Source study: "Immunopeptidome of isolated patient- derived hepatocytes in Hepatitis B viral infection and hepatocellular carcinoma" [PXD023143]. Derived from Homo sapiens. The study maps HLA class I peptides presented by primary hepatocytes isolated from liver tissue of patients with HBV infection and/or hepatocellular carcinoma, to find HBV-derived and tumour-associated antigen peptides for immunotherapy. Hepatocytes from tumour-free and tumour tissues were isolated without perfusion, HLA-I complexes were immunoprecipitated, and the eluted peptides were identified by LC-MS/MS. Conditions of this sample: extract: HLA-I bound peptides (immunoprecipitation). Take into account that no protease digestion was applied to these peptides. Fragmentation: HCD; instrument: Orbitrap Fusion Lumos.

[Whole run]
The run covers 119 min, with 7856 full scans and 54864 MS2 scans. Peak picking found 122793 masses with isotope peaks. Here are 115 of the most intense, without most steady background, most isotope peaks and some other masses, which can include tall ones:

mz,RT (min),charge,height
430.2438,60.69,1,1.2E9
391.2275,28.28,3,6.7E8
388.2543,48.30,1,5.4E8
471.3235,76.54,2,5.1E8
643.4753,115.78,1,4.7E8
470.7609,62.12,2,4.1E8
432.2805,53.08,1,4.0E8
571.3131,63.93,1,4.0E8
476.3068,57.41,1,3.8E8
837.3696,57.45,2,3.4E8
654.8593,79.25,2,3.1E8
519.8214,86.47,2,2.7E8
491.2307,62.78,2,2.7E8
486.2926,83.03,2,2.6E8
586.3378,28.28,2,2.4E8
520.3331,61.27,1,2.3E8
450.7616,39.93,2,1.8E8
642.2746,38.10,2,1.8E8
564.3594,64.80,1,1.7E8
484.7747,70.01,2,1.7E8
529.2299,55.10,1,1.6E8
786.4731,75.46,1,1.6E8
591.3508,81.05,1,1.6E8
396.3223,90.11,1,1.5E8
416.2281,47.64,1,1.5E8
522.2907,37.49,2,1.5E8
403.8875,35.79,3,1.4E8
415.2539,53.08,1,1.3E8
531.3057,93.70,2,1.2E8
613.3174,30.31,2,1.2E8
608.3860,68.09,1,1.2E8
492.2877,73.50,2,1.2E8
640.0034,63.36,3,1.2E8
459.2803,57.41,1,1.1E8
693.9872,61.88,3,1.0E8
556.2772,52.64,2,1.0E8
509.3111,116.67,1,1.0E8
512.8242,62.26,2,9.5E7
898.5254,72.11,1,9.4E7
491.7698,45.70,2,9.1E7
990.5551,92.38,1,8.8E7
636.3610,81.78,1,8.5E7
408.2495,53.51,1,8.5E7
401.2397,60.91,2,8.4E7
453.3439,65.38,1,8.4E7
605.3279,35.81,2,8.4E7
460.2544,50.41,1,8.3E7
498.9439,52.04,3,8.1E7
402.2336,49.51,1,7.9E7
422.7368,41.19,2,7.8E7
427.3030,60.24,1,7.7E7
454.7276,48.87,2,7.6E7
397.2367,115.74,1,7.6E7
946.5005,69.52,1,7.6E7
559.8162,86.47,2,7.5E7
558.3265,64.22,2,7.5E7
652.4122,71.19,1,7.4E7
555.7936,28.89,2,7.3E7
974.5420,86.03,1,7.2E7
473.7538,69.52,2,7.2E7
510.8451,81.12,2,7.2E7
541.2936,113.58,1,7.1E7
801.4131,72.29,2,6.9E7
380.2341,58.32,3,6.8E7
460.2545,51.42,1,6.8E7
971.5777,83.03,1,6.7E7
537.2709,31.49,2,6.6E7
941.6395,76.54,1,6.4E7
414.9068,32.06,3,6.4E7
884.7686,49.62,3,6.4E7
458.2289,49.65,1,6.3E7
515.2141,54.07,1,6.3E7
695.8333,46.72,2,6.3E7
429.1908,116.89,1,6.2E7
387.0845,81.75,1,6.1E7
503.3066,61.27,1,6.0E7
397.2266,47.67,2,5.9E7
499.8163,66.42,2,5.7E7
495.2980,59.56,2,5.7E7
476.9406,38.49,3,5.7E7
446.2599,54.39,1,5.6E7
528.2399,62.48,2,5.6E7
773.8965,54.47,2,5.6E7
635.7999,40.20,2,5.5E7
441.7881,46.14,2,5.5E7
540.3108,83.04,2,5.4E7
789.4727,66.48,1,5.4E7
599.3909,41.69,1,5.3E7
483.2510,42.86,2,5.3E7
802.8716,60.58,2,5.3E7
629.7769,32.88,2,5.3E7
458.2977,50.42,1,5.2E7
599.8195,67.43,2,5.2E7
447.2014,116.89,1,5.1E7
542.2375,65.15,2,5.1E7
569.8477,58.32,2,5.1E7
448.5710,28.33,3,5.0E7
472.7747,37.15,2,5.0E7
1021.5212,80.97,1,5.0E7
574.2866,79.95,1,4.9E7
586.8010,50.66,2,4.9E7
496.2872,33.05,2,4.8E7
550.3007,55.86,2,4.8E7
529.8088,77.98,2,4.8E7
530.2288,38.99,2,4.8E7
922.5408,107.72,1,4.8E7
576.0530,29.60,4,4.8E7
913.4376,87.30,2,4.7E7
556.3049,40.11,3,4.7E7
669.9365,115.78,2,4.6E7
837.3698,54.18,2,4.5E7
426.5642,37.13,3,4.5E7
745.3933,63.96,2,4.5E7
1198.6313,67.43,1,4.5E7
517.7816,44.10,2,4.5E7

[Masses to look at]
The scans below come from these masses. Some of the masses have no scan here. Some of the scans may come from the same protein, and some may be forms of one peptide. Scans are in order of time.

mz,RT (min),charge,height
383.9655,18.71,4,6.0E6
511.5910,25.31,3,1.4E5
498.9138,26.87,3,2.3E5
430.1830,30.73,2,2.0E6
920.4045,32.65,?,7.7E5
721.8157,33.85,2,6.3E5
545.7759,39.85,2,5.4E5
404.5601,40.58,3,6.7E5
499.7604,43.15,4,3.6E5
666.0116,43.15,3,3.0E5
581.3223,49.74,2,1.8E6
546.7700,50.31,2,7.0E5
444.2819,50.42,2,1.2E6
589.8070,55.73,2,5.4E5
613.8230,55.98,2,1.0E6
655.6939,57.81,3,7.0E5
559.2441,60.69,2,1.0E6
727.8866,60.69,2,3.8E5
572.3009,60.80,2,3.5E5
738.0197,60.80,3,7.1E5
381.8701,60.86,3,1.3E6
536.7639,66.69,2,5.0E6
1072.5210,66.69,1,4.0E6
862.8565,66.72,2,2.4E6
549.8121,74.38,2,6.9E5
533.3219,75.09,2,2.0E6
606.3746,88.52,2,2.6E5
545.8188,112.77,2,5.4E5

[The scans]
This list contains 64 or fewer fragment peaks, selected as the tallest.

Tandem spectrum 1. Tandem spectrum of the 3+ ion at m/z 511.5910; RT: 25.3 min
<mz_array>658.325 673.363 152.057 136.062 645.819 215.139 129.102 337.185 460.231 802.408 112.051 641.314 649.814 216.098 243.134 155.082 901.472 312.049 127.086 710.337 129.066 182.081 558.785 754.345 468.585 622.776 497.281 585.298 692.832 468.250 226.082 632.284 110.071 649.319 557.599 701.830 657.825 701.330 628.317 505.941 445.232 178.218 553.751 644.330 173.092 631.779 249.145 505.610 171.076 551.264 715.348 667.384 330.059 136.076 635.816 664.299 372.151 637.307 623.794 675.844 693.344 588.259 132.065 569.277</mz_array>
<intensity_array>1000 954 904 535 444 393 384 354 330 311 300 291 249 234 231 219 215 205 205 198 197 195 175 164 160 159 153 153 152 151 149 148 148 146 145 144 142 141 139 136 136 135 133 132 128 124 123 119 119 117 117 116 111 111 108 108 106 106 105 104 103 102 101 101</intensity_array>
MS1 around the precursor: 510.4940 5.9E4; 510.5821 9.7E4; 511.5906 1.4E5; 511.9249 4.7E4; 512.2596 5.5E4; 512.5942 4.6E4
Suggested sequence: LESSSQVEPGTDRK
Est. probability: 0.90
Could also be: none in contention
Protein: Enoyl-CoA delta isomerase 2 (ECI2, O75521)
Matched peaks: {"y6": 673.363, "y6++": 337.185, "y7": 802.408, "y8": 901.472, "y10++": 558.785, "y12++": 645.819, "y13++": 710.337, "b2": 243.134, "b6": 632.284, "y1-H2O": 129.102, "y12-NH3++": 637.307, "y13-H2O++": 701.330, "y13-NH3++": 701.830, "a2": 215.139}

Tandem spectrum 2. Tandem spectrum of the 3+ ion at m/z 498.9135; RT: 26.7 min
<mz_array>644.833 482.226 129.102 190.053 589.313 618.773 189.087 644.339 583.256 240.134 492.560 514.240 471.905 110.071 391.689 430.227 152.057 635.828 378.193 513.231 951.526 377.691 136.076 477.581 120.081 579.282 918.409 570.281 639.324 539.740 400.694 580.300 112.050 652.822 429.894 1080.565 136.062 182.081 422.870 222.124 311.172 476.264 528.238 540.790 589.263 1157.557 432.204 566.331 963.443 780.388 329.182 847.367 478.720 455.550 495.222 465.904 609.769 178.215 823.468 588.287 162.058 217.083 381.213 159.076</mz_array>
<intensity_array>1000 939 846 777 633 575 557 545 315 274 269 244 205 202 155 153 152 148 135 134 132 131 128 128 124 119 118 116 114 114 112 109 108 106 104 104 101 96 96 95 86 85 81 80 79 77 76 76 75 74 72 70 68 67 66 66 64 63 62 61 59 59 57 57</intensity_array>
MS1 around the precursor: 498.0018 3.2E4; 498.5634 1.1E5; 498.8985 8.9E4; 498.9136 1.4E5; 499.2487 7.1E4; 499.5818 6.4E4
Suggested sequence: (+42.01)-M(+15.99)QPEGAEKGKSFK
Est. probability: 0.99
Could also be: none in contention
Protein: Aquaporin-9 (AQP9, O43315)
Matched peaks: {"y3": 381.213, "y5": 566.331, "y7": 823.468, "y9": 951.526, "y9++": 476.264, "y10": 1080.565, "y10++": 540.790, "y11++": 589.313, "b1": 190.053, "y1-H2O": 129.102, "y11-H2O++": 580.300, "y12-H2O++": 644.339, "y12-NH3++": 644.833, "a1": 162.058, "parent-CH4SO+++": 477.581, "internal AEK-H2O": 311.172, "internal AEK": 329.182, "immonium F": 120.081}

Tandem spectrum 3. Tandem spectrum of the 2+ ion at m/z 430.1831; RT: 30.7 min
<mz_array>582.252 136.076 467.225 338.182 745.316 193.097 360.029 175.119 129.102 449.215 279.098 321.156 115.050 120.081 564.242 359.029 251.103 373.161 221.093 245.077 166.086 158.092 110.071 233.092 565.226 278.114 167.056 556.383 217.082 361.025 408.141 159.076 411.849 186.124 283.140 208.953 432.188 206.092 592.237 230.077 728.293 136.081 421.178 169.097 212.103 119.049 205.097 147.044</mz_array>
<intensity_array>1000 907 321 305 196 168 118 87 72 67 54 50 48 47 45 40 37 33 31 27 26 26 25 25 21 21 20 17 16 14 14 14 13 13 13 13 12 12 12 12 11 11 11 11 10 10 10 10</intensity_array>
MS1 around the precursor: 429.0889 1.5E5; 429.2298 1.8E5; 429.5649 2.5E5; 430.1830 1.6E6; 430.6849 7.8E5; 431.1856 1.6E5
Suggested sequence: unidentified

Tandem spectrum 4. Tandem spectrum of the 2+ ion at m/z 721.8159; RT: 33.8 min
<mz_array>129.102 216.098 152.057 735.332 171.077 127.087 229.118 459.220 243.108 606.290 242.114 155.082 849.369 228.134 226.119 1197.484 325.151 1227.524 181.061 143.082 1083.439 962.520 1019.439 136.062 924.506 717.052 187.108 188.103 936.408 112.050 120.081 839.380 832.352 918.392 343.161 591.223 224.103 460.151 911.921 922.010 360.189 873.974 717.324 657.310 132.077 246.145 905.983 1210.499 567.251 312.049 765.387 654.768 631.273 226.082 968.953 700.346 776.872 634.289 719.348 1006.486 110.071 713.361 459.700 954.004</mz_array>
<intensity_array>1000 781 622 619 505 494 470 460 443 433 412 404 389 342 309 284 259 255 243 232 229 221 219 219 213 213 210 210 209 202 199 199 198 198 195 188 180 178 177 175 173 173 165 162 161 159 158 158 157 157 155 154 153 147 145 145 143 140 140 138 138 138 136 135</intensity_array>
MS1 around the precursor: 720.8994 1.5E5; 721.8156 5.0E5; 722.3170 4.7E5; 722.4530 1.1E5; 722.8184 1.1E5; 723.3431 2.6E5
Suggested sequence: SQKDFENSM(+15.99)NQV
Est. probability: 0.99
Could also be: none in contention
Protein: Enoyl-CoA delta isomerase 2 (ECI2, O75521)
Matched peaks: {"y2": 246.145, "y3": 360.189, "y10": 1227.524, "b2": 216.098, "b4": 459.220, "b5": 606.290, "b6": 735.332, "b7": 849.369, "b8": 936.408, "b9": 1083.439, "b10": 1197.484, "y2-H2O": 228.134, "y2-NH3": 229.118, "y3-NH3": 343.161, "y10-NH3": 1210.499, "b6-H2O": 717.324, "b7-NH3": 832.352, "b8-H2O": 918.392, "b8-H2O++": 459.700, "b9-CH4SO": 1019.439, "b11-NH3++": 654.768, "a2": 188.103, "immonium F": 120.081}

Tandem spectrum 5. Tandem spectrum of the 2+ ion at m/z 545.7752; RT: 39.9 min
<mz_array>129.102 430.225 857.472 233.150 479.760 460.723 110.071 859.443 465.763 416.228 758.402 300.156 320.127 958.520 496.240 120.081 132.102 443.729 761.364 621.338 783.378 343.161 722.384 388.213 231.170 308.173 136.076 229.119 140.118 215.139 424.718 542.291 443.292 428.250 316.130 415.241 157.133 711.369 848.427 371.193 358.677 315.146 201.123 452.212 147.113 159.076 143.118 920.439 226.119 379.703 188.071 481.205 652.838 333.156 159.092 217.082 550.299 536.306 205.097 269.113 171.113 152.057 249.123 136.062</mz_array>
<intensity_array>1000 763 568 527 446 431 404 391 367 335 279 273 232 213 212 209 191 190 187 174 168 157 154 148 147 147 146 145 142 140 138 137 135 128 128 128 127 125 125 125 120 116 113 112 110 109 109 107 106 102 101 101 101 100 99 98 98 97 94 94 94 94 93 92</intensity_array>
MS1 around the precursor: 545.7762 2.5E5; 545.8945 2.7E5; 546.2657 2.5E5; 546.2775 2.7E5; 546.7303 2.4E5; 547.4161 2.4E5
Suggested sequence: VAHELAHQW
Est. probability: 0.99
Could also be: none in contention
Protein: Endoplasmic reticulum aminopeptidase 1 (ERAP1, Q9NZ08)
Matched peaks: {"y1": 205.097, "y2": 333.156, "y6": 783.378, "y7": 920.439, "y7++": 460.723, "y8++": 496.240, "b2": 171.113, "b3": 308.173, "b5": 550.299, "b6": 621.338, "b7": 758.402, "b7++": 379.703, "b8++": 443.729, "y2-H2O": 315.146, "y2-NH3": 316.130, "y7-NH3++": 452.212, "a2": 143.118, "immonium H": 110.071, "immonium W": 159.092}

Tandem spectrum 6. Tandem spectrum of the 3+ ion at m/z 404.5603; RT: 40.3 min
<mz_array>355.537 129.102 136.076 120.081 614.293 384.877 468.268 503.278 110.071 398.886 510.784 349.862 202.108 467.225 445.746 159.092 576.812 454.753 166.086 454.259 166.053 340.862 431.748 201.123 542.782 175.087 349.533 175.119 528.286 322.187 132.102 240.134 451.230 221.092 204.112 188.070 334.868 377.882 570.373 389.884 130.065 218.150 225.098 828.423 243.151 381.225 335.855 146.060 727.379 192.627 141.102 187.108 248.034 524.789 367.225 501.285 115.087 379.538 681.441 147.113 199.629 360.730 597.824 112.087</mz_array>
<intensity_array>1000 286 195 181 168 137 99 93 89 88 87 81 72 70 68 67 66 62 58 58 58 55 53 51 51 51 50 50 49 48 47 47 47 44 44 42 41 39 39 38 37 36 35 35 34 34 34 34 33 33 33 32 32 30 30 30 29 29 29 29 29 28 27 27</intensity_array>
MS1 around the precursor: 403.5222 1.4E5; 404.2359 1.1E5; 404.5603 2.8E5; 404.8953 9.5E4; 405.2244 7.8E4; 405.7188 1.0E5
Suggested sequence: RARTIYERF
Est. probability: 0.99
Could also be: none in contention
Protein: Crooked neck-like protein 1 (CRNKL1, Q9BZJ0)
Matched peaks: {"y1": 166.086, "y2": 322.187, "y3": 451.230, "y4": 614.293, "y5": 727.379, "y6": 828.423, "y8++": 528.286, "b3++": 192.627, "b4++": 243.151, "b6++": 381.225, "b7++": 445.746, "b4-NH3": 468.268, "parent-NH3+++": 398.886, "immonium R-NH3": 112.087, "immonium F": 120.081, "immonium Y": 136.076}

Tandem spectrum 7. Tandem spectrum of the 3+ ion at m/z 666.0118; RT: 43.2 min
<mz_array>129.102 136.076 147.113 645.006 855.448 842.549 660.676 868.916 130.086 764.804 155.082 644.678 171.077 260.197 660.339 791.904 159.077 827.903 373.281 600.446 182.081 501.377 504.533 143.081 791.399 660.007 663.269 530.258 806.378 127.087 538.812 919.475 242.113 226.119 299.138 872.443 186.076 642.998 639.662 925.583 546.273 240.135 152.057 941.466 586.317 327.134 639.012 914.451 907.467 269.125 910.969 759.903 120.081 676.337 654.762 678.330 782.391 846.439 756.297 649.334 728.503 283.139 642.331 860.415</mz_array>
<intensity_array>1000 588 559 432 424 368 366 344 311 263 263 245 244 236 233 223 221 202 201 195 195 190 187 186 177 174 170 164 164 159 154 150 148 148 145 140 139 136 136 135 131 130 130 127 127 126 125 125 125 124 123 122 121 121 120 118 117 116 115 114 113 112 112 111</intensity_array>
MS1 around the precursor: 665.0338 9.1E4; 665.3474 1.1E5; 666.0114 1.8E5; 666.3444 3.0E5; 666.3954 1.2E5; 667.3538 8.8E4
Suggested sequence: ASQKDFENSM(+15.99)NQVKLLK
Est. probability: 0.99
Could also be: none in contention
Protein: Enoyl-CoA delta isomerase 2 (ECI2, O75521)
Matched peaks: {"y1": 147.113, "y2": 260.197, "y3": 373.281, "y4": 501.377, "y5": 600.446, "y6": 728.503, "y7": 842.549, "y9++": 538.812, "y13++": 791.399, "y14++": 855.448, "y15++": 919.475, "y16+++": 642.331, "b2": 159.077, "b5": 530.258, "b15++": 868.916, "y1-H2O": 129.102, "y1-NH3": 130.086, "y8-CH4SO": 925.583, "y13-H2O++": 782.391, "y14-H2O++": 846.439, "y15-NH3++": 910.969, "b3-H2O": 269.125, "parent-CH4SO+++": 644.678, "parent-H2O+++": 660.007, "parent-NH3+++": 660.339, "immonium F": 120.081, "parent-NH3+++ M+1": 660.676, "y13++ M+1": 791.904}

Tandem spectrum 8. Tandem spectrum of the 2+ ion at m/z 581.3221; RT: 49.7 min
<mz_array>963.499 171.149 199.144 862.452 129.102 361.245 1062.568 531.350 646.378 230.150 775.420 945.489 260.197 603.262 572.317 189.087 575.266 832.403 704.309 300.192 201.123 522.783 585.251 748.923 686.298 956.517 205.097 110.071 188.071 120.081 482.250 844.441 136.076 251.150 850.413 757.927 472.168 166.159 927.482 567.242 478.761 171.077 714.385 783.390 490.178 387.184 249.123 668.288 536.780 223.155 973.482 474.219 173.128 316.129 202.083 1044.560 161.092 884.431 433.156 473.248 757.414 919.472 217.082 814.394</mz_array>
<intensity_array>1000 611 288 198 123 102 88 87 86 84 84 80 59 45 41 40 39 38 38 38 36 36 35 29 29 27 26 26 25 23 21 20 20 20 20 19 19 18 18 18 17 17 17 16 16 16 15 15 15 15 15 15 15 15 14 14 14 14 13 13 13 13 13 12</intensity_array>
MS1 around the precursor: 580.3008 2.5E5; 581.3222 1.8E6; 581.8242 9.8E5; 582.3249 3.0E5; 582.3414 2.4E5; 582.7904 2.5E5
Suggested sequence: VVTSEDGITKI
Est. probability: 0.99
Could also be: none in contention
Protein: Enoyl-CoA delta isomerase 2 (ECI2, O75521)
Matched peaks: {"y2": 260.197, "y3": 361.245, "y5": 531.350, "y6": 646.378, "y7": 775.420, "y8": 862.452, "y9": 963.499, "y9++": 482.250, "y10": 1062.568, "b2": 199.144, "b3": 300.192, "y7-H2O": 757.414, "y8-H2O": 844.441, "y9-H2O": 945.489, "y9-H2O++": 473.248, "y10-H2O": 1044.560, "y10-H2O++": 522.783, "b8-H2O": 783.390, "b9-H2O": 884.431, "a2": 171.149, "parent-H2O++": 572.317, "internal TS-CO": 161.092, "internal TS-H2O": 171.077, "internal VT-CO": 173.128, "internal TS": 189.087, "internal VT": 201.123, "internal SE": 217.082, "internal TK": 230.150, "internal TSED": 433.156}

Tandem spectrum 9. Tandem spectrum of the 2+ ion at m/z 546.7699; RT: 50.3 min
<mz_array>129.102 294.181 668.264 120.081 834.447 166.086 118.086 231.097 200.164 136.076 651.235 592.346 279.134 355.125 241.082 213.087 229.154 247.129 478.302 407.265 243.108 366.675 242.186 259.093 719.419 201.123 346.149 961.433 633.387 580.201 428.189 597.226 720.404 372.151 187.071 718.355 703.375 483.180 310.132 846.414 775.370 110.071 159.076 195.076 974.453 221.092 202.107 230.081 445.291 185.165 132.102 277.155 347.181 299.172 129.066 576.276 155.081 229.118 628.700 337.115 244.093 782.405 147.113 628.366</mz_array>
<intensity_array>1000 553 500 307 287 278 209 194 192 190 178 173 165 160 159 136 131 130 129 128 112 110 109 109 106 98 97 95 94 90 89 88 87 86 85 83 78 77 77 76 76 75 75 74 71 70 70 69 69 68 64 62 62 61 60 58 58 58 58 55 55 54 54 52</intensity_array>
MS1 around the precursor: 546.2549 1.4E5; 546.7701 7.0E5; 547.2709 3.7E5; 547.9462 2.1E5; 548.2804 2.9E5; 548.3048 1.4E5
Suggested sequence: EENQNALKF
Est. probability: 0.99
Could also be: none in contention
Protein: Regulator of microtubule dynamics protein 2 (RMDN2, Q96LZ7)
Matched peaks: {"y1": 166.086, "y2": 294.181, "y3": 407.265, "y4": 478.302, "y5": 592.346, "y6": 720.404, "y7": 834.447, "b2": 259.093, "y2-NH3": 277.155, "y6-NH3": 703.375, "b2-H2O": 241.082, "b3-H2O": 355.125, "b4-H2O": 483.180, "b5-H2O": 597.226, "b6-H2O": 668.264, "a2": 231.097, "internal NAL": 299.172, "internal ENQ": 372.151, "internal NQNA": 428.189, "immonium F": 120.081}

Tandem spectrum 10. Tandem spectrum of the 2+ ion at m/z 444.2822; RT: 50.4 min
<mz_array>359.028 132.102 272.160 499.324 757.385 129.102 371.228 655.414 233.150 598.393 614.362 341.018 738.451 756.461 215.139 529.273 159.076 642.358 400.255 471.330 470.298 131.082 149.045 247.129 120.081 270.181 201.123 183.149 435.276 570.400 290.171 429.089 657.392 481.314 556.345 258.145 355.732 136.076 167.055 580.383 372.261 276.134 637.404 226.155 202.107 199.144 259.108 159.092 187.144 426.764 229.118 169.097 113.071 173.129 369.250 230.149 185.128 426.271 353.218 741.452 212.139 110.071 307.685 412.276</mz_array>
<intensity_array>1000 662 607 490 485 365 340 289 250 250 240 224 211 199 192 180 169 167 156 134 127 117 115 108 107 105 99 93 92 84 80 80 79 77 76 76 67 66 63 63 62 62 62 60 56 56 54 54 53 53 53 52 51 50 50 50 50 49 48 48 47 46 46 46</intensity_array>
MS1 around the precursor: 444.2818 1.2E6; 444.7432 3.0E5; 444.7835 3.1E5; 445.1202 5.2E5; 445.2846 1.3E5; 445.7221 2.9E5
Suggested sequence: KTAVVVGTI
Est. probability: 0.99
Could also be: none in contention
Protein: Large ribosomal subunit protein eL18 (RPL18, Q07020)
Matched peaks: {"y1": 132.102, "y2": 233.150, "y3": 290.171, "b2": 230.149, "b4": 400.255, "b5": 499.324, "b6": 598.393, "b7": 655.414, "b8": 756.461, "y2-H2O": 215.139, "y3-H2O": 272.160, "y4-H2O": 371.228, "y5-H2O": 470.298, "y8-H2O": 741.452, "b2-H2O": 212.139, "b5-H2O": 481.314, "b6-H2O": 580.383, "b7-H2O": 637.404, "b8-H2O": 738.451, "a4": 372.261, "a5": 471.330, "a6": 570.400, "parent-H2O++": 435.276, "internal GT-CO": 131.082, "internal GT": 159.076, "internal VV": 199.144, "internal VGT": 258.145, "internal AVV": 270.181, "internal AVVV": 369.250}

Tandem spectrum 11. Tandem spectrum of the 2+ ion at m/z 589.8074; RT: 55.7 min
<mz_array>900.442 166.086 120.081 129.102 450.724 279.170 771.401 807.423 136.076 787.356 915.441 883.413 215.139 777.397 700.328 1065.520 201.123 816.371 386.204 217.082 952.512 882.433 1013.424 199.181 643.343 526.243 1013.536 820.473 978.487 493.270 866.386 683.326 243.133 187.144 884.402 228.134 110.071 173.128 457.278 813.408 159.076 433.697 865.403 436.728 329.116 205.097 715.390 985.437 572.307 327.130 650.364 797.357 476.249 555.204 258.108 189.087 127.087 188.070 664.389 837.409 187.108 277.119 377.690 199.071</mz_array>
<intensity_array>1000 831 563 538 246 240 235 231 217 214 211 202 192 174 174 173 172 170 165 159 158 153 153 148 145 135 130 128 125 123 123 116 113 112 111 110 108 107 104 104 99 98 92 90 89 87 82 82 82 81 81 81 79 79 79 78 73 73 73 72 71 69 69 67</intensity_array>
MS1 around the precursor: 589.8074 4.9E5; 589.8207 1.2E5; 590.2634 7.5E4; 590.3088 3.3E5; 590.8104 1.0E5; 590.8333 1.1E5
Suggested sequence: ISKQDAQELF
Est. probability: 0.98
Could also be: none in contention
Protein: Crooked neck-like protein 1 (CRNKL1, Q9BZJ0)
Matched peaks: {"y1": 166.086, "y2": 279.170, "y8": 978.487, "y9": 1065.520, "b2": 201.123, "b4": 457.278, "b5": 572.307, "b6": 643.343, "b7": 771.401, "b7++": 386.204, "b8": 900.442, "b8++": 450.724, "b9": 1013.536, "b7-NH3++": 377.690, "b8-H2O": 882.433, "b8-NH3": 883.413, "a2": 173.128, "internal EL-CO": 215.139, "internal EL": 243.133, "internal QE": 258.108, "immonium F": 120.081}

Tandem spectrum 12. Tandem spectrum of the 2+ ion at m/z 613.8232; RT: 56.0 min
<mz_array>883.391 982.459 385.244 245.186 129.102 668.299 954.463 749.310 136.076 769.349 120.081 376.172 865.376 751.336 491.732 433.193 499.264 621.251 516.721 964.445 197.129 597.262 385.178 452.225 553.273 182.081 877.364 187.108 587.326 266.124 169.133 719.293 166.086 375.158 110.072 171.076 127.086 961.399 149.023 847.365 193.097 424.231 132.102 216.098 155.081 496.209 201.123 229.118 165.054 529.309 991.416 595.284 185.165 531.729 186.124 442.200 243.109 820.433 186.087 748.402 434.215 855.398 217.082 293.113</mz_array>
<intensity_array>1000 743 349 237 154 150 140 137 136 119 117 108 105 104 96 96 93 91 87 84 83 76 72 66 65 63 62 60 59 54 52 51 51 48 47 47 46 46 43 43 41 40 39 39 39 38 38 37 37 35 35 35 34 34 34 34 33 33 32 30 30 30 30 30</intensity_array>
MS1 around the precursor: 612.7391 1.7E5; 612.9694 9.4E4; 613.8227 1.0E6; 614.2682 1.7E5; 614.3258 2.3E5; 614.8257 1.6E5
Suggested sequence: HQSVTDTNVIL
Est. probability: 0.99
Could also be: none in contention
Protein: Keratin, type II cytoskeletal 2 epidermal (KRT2, P35908) (or a close relative), a common contaminant
Matched peaks: {"y1": 132.102, "y2": 245.186, "b2": 266.124, "b4": 452.225, "b5": 553.273, "b6": 668.299, "b7": 769.349, "b7++": 385.178, "b8": 883.391, "b8++": 442.200, "b9": 982.459, "b9++": 491.732, "b4-H2O": 434.215, "b7-H2O": 751.336, "b7-H2O++": 376.172, "b8-H2O": 865.376, "b8-H2O++": 433.193, "b9-H2O": 964.445, "a4": 424.231, "a8": 855.398, "a9": 954.463, "internal SV": 187.108, "internal VT": 201.123, "internal QS": 216.098, "internal TD": 217.082, "immonium H": 110.072}

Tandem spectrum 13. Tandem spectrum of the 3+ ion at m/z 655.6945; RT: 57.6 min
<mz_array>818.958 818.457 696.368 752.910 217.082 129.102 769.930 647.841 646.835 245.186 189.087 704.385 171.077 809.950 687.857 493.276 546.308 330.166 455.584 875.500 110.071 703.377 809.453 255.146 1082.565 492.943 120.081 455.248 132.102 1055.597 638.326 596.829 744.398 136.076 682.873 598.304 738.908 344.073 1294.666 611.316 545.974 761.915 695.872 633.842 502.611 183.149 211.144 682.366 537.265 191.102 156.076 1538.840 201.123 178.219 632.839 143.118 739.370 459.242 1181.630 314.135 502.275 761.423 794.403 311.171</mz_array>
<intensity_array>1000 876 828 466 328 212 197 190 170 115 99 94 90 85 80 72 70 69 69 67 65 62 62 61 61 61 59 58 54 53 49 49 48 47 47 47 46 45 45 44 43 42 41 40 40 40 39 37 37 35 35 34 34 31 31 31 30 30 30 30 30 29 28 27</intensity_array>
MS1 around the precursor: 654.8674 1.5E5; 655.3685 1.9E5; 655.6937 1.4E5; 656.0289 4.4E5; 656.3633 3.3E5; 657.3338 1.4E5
Suggested sequence: TDIPPGGVEEKAKNNAVLL
Est. probability: 0.90
Could also be: none in contention
Protein: Enoyl-CoA delta isomerase 2 (ECI2, O75521)
Matched peaks: {"y1": 132.102, "y2": 245.186, "y15++": 769.930, "y16++": 818.457, "y16+++": 545.974, "b2": 217.082, "b3": 330.166, "y15-NH3++": 761.423, "y16-H2O++": 809.453, "y16-NH3++": 809.950, "a2": 189.087, "internal PGGV": 311.171, "internal PPGGVE": 537.265, "y16+++ M+1": 546.308, "y16++ M+1": 818.958}

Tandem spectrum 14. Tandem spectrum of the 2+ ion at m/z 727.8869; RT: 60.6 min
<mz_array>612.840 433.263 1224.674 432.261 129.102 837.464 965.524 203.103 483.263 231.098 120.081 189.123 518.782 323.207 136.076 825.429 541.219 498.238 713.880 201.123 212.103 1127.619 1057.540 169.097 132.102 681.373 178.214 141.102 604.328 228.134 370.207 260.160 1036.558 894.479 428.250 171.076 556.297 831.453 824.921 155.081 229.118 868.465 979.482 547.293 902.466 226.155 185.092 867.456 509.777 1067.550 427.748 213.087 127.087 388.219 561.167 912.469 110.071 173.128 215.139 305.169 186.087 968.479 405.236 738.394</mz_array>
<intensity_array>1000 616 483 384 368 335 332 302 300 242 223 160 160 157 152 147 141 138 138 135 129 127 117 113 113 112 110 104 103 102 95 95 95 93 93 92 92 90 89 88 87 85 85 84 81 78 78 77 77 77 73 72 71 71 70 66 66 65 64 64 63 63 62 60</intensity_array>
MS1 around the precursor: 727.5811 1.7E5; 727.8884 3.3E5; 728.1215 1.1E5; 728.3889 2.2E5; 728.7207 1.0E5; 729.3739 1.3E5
Suggested sequence: TEPPKGPGFGVQAGL
Est. probability: 0.99
Could also be: none in contention
Protein: NADH dehydrogenase [ubiquinone] flavoprotein 2, mitochondrial (NDUFV2, P19404)
Matched peaks: {"y1": 132.102, "y2": 189.123, "y3": 260.160, "y4": 388.219, "y10": 902.466, "y12": 1127.619, "y13": 1224.674, "y13++": 612.840, "b2": 231.098, "b10": 968.479, "b11": 1067.550, "y4-H2O": 370.207, "y13-NH3++": 604.328, "b2-H2O": 213.087, "a2": 203.103, "internal GPG": 212.103, "internal PPK": 323.207, "immonium F": 120.081}

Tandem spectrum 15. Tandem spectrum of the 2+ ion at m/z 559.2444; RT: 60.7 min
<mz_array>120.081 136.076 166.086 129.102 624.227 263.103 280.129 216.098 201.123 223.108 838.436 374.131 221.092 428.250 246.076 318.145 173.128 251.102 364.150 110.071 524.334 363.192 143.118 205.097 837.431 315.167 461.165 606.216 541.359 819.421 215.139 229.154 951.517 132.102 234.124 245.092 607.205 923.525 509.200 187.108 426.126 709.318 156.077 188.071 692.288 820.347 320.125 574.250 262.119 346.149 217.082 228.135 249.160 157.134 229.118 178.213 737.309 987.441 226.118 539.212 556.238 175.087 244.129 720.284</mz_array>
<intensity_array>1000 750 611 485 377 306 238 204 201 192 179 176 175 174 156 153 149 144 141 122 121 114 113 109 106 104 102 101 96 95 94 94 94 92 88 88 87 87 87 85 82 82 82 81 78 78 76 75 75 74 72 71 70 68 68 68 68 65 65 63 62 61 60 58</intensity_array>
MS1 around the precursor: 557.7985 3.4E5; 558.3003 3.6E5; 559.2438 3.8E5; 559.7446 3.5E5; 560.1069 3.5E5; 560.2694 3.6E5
Suggested sequence: YSSGNDLTNF
Est. probability: 0.99
Could also be: none in contention
Protein: Enoyl-CoA delta isomerase 2 (ECI2, O75521)
Matched peaks: {"y1": 166.086, "y2": 280.129, "b2": 251.102, "b5": 509.200, "b6": 624.227, "b7": 737.309, "y2-H2O": 262.119, "y2-NH3": 263.103, "y3-NH3": 364.150, "b3-H2O": 320.125, "b6-H2O": 606.216, "b6-NH3": 607.205, "b7-NH3": 720.284, "b8-H2O": 820.347, "a2": 223.108, "a7": 709.318, "internal DL-CO": 201.123, "internal LT": 215.139, "internal TN": 216.098, "internal DL": 229.118, "internal SGND": 374.131, "immonium F": 120.081, "immonium Y": 136.076}

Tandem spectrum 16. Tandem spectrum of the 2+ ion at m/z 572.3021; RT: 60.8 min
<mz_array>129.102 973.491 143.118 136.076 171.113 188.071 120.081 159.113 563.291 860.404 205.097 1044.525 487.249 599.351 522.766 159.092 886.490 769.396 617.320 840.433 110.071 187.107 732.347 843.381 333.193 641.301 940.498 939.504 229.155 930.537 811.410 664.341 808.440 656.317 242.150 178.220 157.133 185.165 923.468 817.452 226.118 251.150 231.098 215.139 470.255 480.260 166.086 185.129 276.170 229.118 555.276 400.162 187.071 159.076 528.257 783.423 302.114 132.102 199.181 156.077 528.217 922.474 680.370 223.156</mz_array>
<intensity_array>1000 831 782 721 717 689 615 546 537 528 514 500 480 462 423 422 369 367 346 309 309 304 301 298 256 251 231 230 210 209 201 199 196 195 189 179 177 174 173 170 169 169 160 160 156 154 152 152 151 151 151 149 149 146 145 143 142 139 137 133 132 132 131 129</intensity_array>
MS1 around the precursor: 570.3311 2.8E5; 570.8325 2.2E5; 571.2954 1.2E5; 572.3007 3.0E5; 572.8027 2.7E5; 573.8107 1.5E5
Suggested sequence: VALQDHFKW
Est. probability: 0.99
Could also be: none in contention
Protein: Adaptin ear-binding coat-associated protein 2 (NECAP2, Q9NVZ3)
Matched peaks: {"y1": 205.097, "y2": 333.193, "y3": 480.260, "y4": 617.320, "y5": 732.347, "y6": 860.404, "y7": 973.491, "y7++": 487.249, "y8": 1044.525, "y8++": 522.766, "b2": 171.113, "b6": 664.341, "b7": 811.410, "b8": 939.504, "b8++": 470.255, "y6-NH3": 843.381, "b8-NH3": 922.474, "a2": 143.118, "parent-H2O++": 563.291, "internal AL-CO": 157.133, "internal AL": 185.129, "internal LQ": 242.150, "internal FK": 276.170, "internal DHF": 400.162, "internal QDHF": 528.217, "internal DHFK": 528.257, "immonium H": 110.071, "immonium F": 120.081, "immonium W": 159.092}

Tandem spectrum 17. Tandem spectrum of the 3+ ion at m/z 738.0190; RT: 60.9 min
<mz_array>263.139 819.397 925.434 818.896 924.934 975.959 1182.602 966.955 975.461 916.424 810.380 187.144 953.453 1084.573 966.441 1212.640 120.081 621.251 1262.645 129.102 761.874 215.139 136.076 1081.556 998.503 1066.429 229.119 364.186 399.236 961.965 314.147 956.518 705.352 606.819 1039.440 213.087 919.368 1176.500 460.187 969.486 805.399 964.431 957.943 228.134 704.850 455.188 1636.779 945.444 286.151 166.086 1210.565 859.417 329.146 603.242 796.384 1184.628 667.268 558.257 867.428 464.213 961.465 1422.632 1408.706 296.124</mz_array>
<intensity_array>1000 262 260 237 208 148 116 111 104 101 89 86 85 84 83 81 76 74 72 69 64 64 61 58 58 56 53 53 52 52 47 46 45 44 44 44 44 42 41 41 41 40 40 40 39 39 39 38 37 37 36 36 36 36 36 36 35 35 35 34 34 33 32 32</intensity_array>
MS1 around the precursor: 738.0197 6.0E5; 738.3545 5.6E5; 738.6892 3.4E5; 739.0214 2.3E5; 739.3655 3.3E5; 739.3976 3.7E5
Suggested sequence: GAGGALFVHRDTPENNPDTPF
Est. probability: 0.99
Could also be: none in contention
Protein: NADH dehydrogenase [ubiquinone] flavoprotein 2, mitochondrial (NDUFV2, P19404)
Matched peaks: {"y1": 166.086, "y2": 263.139, "y3": 364.186, "b5": 314.147, "b11": 1081.556, "b12": 1182.602, "b14": 1408.706, "b14++": 704.850, "b15++": 761.874, "b16": 1636.779, "b16++": 818.896, "b17++": 867.428, "b18++": 924.934, "b19++": 975.461, "y5-H2O": 558.257, "b16-NH3++": 810.380, "b18-NH3++": 916.424, "b19-NH3++": 966.955, "a5": 286.151, "internal PD": 213.087, "internal PENN": 455.188, "internal PENNPD": 667.268, "immonium F": 120.081, "b14++ M+1": 705.352, "b16++ M+1": 819.397, "b18++ M+1": 925.434, "b19++ M+1": 975.959}
Probably mixed in: TLTALDRGQQQVF [z=2] - b2 215.139, b9 956.518, b10 1084.573, b11 1212.640, y11 1262.645

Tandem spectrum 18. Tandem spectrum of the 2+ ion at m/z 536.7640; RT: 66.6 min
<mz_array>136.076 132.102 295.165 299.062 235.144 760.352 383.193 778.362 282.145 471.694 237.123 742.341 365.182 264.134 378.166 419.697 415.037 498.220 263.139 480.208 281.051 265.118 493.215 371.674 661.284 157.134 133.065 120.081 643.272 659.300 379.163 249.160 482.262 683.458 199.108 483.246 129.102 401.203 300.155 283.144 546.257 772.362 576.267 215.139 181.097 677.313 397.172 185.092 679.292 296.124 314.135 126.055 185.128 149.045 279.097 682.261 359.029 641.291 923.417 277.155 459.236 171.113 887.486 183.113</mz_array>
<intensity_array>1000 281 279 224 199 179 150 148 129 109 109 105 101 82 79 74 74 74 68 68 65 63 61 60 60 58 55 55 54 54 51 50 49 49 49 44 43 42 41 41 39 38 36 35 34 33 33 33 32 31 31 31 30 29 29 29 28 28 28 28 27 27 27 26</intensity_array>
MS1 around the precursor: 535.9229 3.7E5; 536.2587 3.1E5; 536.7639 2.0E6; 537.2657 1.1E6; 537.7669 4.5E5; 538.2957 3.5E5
Suggested sequence: VYDPTTTYL
Est. probability: 0.99
Could also be: none in contention
Protein: APOBEC1 complementation factor (A1CF, Q9NQ94)
Matched peaks: {"y1": 132.102, "y2": 295.165, "b2": 263.139, "b3": 378.166, "b5": 576.267, "b6": 677.313, "b7": 778.362, "y2-H2O": 277.155, "b6-H2O": 659.300, "b7-H2O": 760.352, "b8-H2O": 923.417, "a2": 235.144, "internal PT-CO": 171.113, "internal PT-H2O": 181.097, "internal PT": 199.108, "internal TY-CO": 237.123, "internal TY": 265.118, "internal YD": 279.097, "internal PTT-H2O": 282.145, "internal DPT-H2O": 296.124, "internal PTT": 300.155, "internal DPT": 314.135, "internal PTTT": 401.203, "immonium Y": 136.076}

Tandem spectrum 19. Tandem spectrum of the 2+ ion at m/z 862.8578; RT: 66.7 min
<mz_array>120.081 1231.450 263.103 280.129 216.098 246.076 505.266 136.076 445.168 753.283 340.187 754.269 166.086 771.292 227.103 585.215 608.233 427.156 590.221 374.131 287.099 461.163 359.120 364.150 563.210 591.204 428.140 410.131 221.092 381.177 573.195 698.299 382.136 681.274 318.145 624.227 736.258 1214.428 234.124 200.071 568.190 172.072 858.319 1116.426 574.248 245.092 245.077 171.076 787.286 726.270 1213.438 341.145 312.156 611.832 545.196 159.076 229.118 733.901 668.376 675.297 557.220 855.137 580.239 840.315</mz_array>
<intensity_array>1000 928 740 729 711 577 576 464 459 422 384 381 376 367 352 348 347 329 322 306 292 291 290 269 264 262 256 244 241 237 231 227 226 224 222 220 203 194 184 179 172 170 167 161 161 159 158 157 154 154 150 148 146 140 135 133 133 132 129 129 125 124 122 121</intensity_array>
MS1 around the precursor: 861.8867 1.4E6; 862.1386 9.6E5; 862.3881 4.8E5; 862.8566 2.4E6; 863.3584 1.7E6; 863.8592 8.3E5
Against scan 15, the neutral mass is about 607.23 Da heavier. Shared peaks include scan 15's y1 and y2. Moved by the same mass: that scan's b2 to 858.319 (b8 here), b5 to 1116.426 (b11 here), b6 to 1231.450 (b12 here).
Suggested sequence: TGNGDYYSSGNDLTNF
Est. probability: 0.99
Could also be: none in contention
Protein: Enoyl-CoA delta isomerase 2 (ECI2, O75521)
Matched peaks: {"y1": 166.086, "y2": 280.129, "y3": 381.177, "b2": 159.076, "b5": 445.168, "b6": 608.233, "b7": 771.292, "b8": 858.319, "b11": 1116.426, "b12": 1231.450, "y2-NH3": 263.103, "y3-NH3": 364.150, "b5-H2O": 427.156, "b5-NH3": 428.140, "b6-H2O": 590.221, "b6-NH3": 591.204, "b7-H2O": 753.283, "b7-NH3": 754.269, "b8-H2O": 840.315, "b12-H2O": 1213.438, "b12-NH3": 1214.428, "a6": 580.239, "internal GN": 172.072, "internal TN": 216.098, "internal DL": 229.118, "internal NGD": 287.099, "internal SGND": 374.131, "immonium F": 120.081, "immonium Y": 136.076}

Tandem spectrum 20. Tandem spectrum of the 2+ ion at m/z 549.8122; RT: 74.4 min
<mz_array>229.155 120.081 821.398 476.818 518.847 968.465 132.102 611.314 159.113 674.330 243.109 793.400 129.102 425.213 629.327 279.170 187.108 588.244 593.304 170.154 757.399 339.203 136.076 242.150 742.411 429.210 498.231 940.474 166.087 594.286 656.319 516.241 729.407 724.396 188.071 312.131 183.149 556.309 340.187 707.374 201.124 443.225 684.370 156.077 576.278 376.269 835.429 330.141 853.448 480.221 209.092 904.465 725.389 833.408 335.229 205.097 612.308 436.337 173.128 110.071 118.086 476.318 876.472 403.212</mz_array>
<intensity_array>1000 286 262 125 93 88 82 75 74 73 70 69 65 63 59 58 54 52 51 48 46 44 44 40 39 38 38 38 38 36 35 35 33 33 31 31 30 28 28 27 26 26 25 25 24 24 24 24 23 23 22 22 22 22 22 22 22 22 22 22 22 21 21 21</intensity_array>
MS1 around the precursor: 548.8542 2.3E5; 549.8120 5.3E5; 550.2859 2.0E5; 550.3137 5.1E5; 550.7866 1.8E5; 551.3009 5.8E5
Suggested sequence: SVNQSLLQPL
Est. probability: 0.99
Could also be: none in contention
Protein: Keratin, type II cytoskeletal 2 epidermal (KRT2, P35908) (or a close relative), a common contaminant
Matched peaks: {"y1": 132.102, "y2": 229.155, "b2": 187.108, "b4": 429.210, "b5": 516.241, "b6": 629.327, "b7": 742.411, "y3-H2O": 339.203, "y3-NH3": 340.187, "b5-H2O": 498.231, "b6-H2O": 611.314, "b7-H2O": 724.396, "b7-NH3": 725.389, "b8-NH3": 853.448, "a2": 159.113, "internal SL-CO": 173.128, "internal SL": 201.124, "internal LQ": 242.150, "internal NQ": 243.109, "internal NQS-H2O": 312.131, "internal NQS": 330.141, "internal NQSL": 443.225}

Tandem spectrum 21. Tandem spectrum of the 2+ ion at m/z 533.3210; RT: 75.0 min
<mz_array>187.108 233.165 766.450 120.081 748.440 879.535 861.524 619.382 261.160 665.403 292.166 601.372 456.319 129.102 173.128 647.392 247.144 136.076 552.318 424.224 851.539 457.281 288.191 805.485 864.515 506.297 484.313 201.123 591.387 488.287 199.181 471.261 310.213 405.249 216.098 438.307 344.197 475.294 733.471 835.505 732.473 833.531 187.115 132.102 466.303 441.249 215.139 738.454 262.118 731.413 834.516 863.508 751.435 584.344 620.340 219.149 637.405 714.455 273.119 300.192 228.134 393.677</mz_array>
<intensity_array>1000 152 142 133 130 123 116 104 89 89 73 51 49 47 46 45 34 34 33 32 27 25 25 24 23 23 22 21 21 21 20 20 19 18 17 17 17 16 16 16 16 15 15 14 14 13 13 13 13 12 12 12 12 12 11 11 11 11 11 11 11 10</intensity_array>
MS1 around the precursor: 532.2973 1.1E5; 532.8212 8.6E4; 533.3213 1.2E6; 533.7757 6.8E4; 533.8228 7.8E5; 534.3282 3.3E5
Suggested sequence: FLYKITIPA
Est. probability: 0.99
Could also be: none in contention
Protein: APOBEC1 complementation factor (A1CF, Q9NQ94)
Matched peaks: {"y2": 187.108, "y3": 300.192, "y7": 805.485, "b2": 261.160, "b3": 424.224, "b4": 552.318, "b5": 665.403, "b6": 766.450, "b7": 879.535, "b5-H2O": 647.392, "b6-H2O": 748.440, "b7-H2O": 861.524, "a2": 233.165, "a5": 637.405, "a6": 738.454, "a7": 851.539, "internal IT": 215.139, "internal YK": 292.166, "internal LYK": 405.249, "internal KITI": 456.319, "internal YKIT": 506.297, "immonium F": 120.081, "immonium Y": 136.076}

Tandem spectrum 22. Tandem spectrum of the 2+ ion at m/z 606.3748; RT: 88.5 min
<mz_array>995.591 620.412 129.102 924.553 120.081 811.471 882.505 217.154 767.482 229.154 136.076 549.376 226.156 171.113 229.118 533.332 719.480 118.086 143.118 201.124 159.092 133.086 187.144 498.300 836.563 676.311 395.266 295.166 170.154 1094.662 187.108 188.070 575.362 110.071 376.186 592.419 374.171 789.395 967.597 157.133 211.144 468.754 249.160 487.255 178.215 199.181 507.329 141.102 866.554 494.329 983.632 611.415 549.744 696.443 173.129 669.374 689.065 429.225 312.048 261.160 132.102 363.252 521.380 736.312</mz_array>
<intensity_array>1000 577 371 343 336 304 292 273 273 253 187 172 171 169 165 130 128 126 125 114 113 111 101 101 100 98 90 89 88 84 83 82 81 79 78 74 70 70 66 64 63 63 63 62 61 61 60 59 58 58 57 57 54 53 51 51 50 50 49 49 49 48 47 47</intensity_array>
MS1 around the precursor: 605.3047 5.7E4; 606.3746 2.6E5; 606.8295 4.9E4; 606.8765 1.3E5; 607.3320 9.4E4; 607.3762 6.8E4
Suggested sequence: IDFPKPLIAVV
Est. probability: 0.99
Could also be: none in contention
Protein: Enoyl-CoA delta isomerase 2 (ECI2, O75521)
Matched peaks: {"y1": 118.086, "y2": 217.154, "y6": 611.415, "y8": 836.563, "y9": 983.632, "b2": 229.118, "b3": 376.186, "b7": 811.471, "b8": 924.553, "b9": 995.591, "b9++": 498.300, "b10": 1094.662, "a2": 201.124, "a9": 967.597, "internal PLIA": 395.266, "internal PKPLI": 549.376, "internal PKPLIA": 620.412, "immonium F": 120.081}

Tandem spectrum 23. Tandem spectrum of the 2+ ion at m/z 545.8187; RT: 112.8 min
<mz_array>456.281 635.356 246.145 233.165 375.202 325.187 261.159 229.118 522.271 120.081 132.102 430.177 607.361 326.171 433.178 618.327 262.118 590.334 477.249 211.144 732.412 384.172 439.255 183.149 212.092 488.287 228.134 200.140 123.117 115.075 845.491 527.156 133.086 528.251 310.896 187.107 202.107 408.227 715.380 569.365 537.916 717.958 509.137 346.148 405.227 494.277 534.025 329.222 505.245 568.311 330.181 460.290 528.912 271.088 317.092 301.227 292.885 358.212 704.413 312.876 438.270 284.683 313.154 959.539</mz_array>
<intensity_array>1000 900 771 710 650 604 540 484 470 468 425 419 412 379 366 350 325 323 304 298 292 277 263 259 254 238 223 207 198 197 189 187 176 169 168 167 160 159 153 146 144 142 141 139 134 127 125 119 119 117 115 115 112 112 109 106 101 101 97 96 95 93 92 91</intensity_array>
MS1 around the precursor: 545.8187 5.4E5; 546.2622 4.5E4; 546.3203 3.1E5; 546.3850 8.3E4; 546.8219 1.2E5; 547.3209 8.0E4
Suggested sequence: FLFNLPLNI
Est. probability: 0.99
Could also be: none in contention
Protein: Exocyst complex component 2 (EXOC2, Q96KP1)
Matched peaks: {"y1": 132.102, "y2": 246.145, "y4": 456.281, "y5": 569.365, "b2": 261.159, "b3": 408.227, "b4": 522.271, "b5": 635.356, "b6": 732.412, "b7": 845.491, "b8": 959.539, "y2-H2O": 228.134, "y2-NH3": 229.118, "y4-H2O": 438.270, "y4-NH3": 439.255, "b4-NH3": 505.245, "b5-NH3": 618.327, "b6-NH3": 715.380, "a2": 233.165, "a4": 494.277, "a5": 607.361, "a6": 704.413, "internal LP-CO": 183.149, "internal LP": 211.144, "internal FN": 262.118, "internal NLP": 325.187, "internal LFN": 375.202, "internal LFNL": 488.287, "immonium F": 120.081}

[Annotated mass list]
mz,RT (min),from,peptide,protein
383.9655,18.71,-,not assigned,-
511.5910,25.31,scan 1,LESSSQVEPGTDRK,ECI2
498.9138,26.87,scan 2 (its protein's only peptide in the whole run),(+42.01)-M(+15.99)QPEGAEKGKSFK,AQP9 (rests on one peptide)
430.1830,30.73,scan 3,not assigned,-
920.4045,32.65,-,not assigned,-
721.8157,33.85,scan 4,SQKDFENSM(+15.99)NQV,ECI2
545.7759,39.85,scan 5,VAHELAHQW,ERAP1
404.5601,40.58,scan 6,RARTIYERF,CRNKL1
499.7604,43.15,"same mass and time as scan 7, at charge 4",ASQKDFENSM(+15.99)NQVKLLK,ECI2
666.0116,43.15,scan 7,ASQKDFENSM(+15.99)NQVKLLK,ECI2
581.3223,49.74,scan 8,VVTSEDGITKI,ECI2
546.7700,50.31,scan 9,EENQNALKF,RMDN2
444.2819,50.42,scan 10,KTAVVVGTI,RPL18
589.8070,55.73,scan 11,ISKQDAQELF,CRNKL1
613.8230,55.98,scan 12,HQSVTDTNVIL,"KRT2 (or a close relative), a contaminant"
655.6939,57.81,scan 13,TDIPPGGVEEKAKNNAVLL,ECI2
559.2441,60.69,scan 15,YSSGNDLTNF,ECI2
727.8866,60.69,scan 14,TEPPKGPGFGVQAGL,NDUFV2
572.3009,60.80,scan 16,VALQDHFKW,NECAP2
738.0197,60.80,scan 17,GAGGALFVHRDTPENNPDTPF,NDUFV2
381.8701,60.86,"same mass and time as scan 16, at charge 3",VALQDHFKW,NECAP2
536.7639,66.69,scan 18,VYDPTTTYL,A1CF
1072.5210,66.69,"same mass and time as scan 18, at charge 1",VYDPTTTYL,A1CF
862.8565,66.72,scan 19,TGNGDYYSSGNDLTNF,ECI2
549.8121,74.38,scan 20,SVNQSLLQPL,"KRT2 (or a close relative), a contaminant"
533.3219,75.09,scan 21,FLYKITIPA,A1CF
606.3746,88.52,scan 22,IDFPKPLIAVV,ECI2
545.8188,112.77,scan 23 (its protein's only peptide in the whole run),FLFNLPLNI,EXOC2 (rests on one peptide)

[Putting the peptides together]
- Scans 1, 4, 7, 8, 13, 15, 19 and 22: 8 peptides of Enoyl-CoA delta isomerase 2 (ECI2, O75521). These scans cover residues 38-54, 122-135, 143-153, 190-224 and 232-242 of its 394 residues.
- Scans 6 and 11: 2 peptides of Crooked neck-like protein 1 (CRNKL1, Q9BZJ0). These scans cover residues 361-369 and 443-452 of its 848 residues.
- Scans 12 and 20: 2 peptides of Keratin, type II cytoskeletal 2 epidermal (KRT2, P35908), a common contaminant. These scans cover residues 154-163 and 325-335 of its 639 residues.
- Scans 14 and 17: 2 peptides of NADH dehydrogenase [ubiquinone] flavoprotein 2, mitochondrial (NDUFV2, P19404). These scans cover residues 33-53 and 235-249 of its 249 residues.
- Scans 18 and 21: 2 peptides of APOBEC1 complementation factor (A1CF, Q9NQ94). These scans cover residues 334-342 and 479-487 of its 594 residues.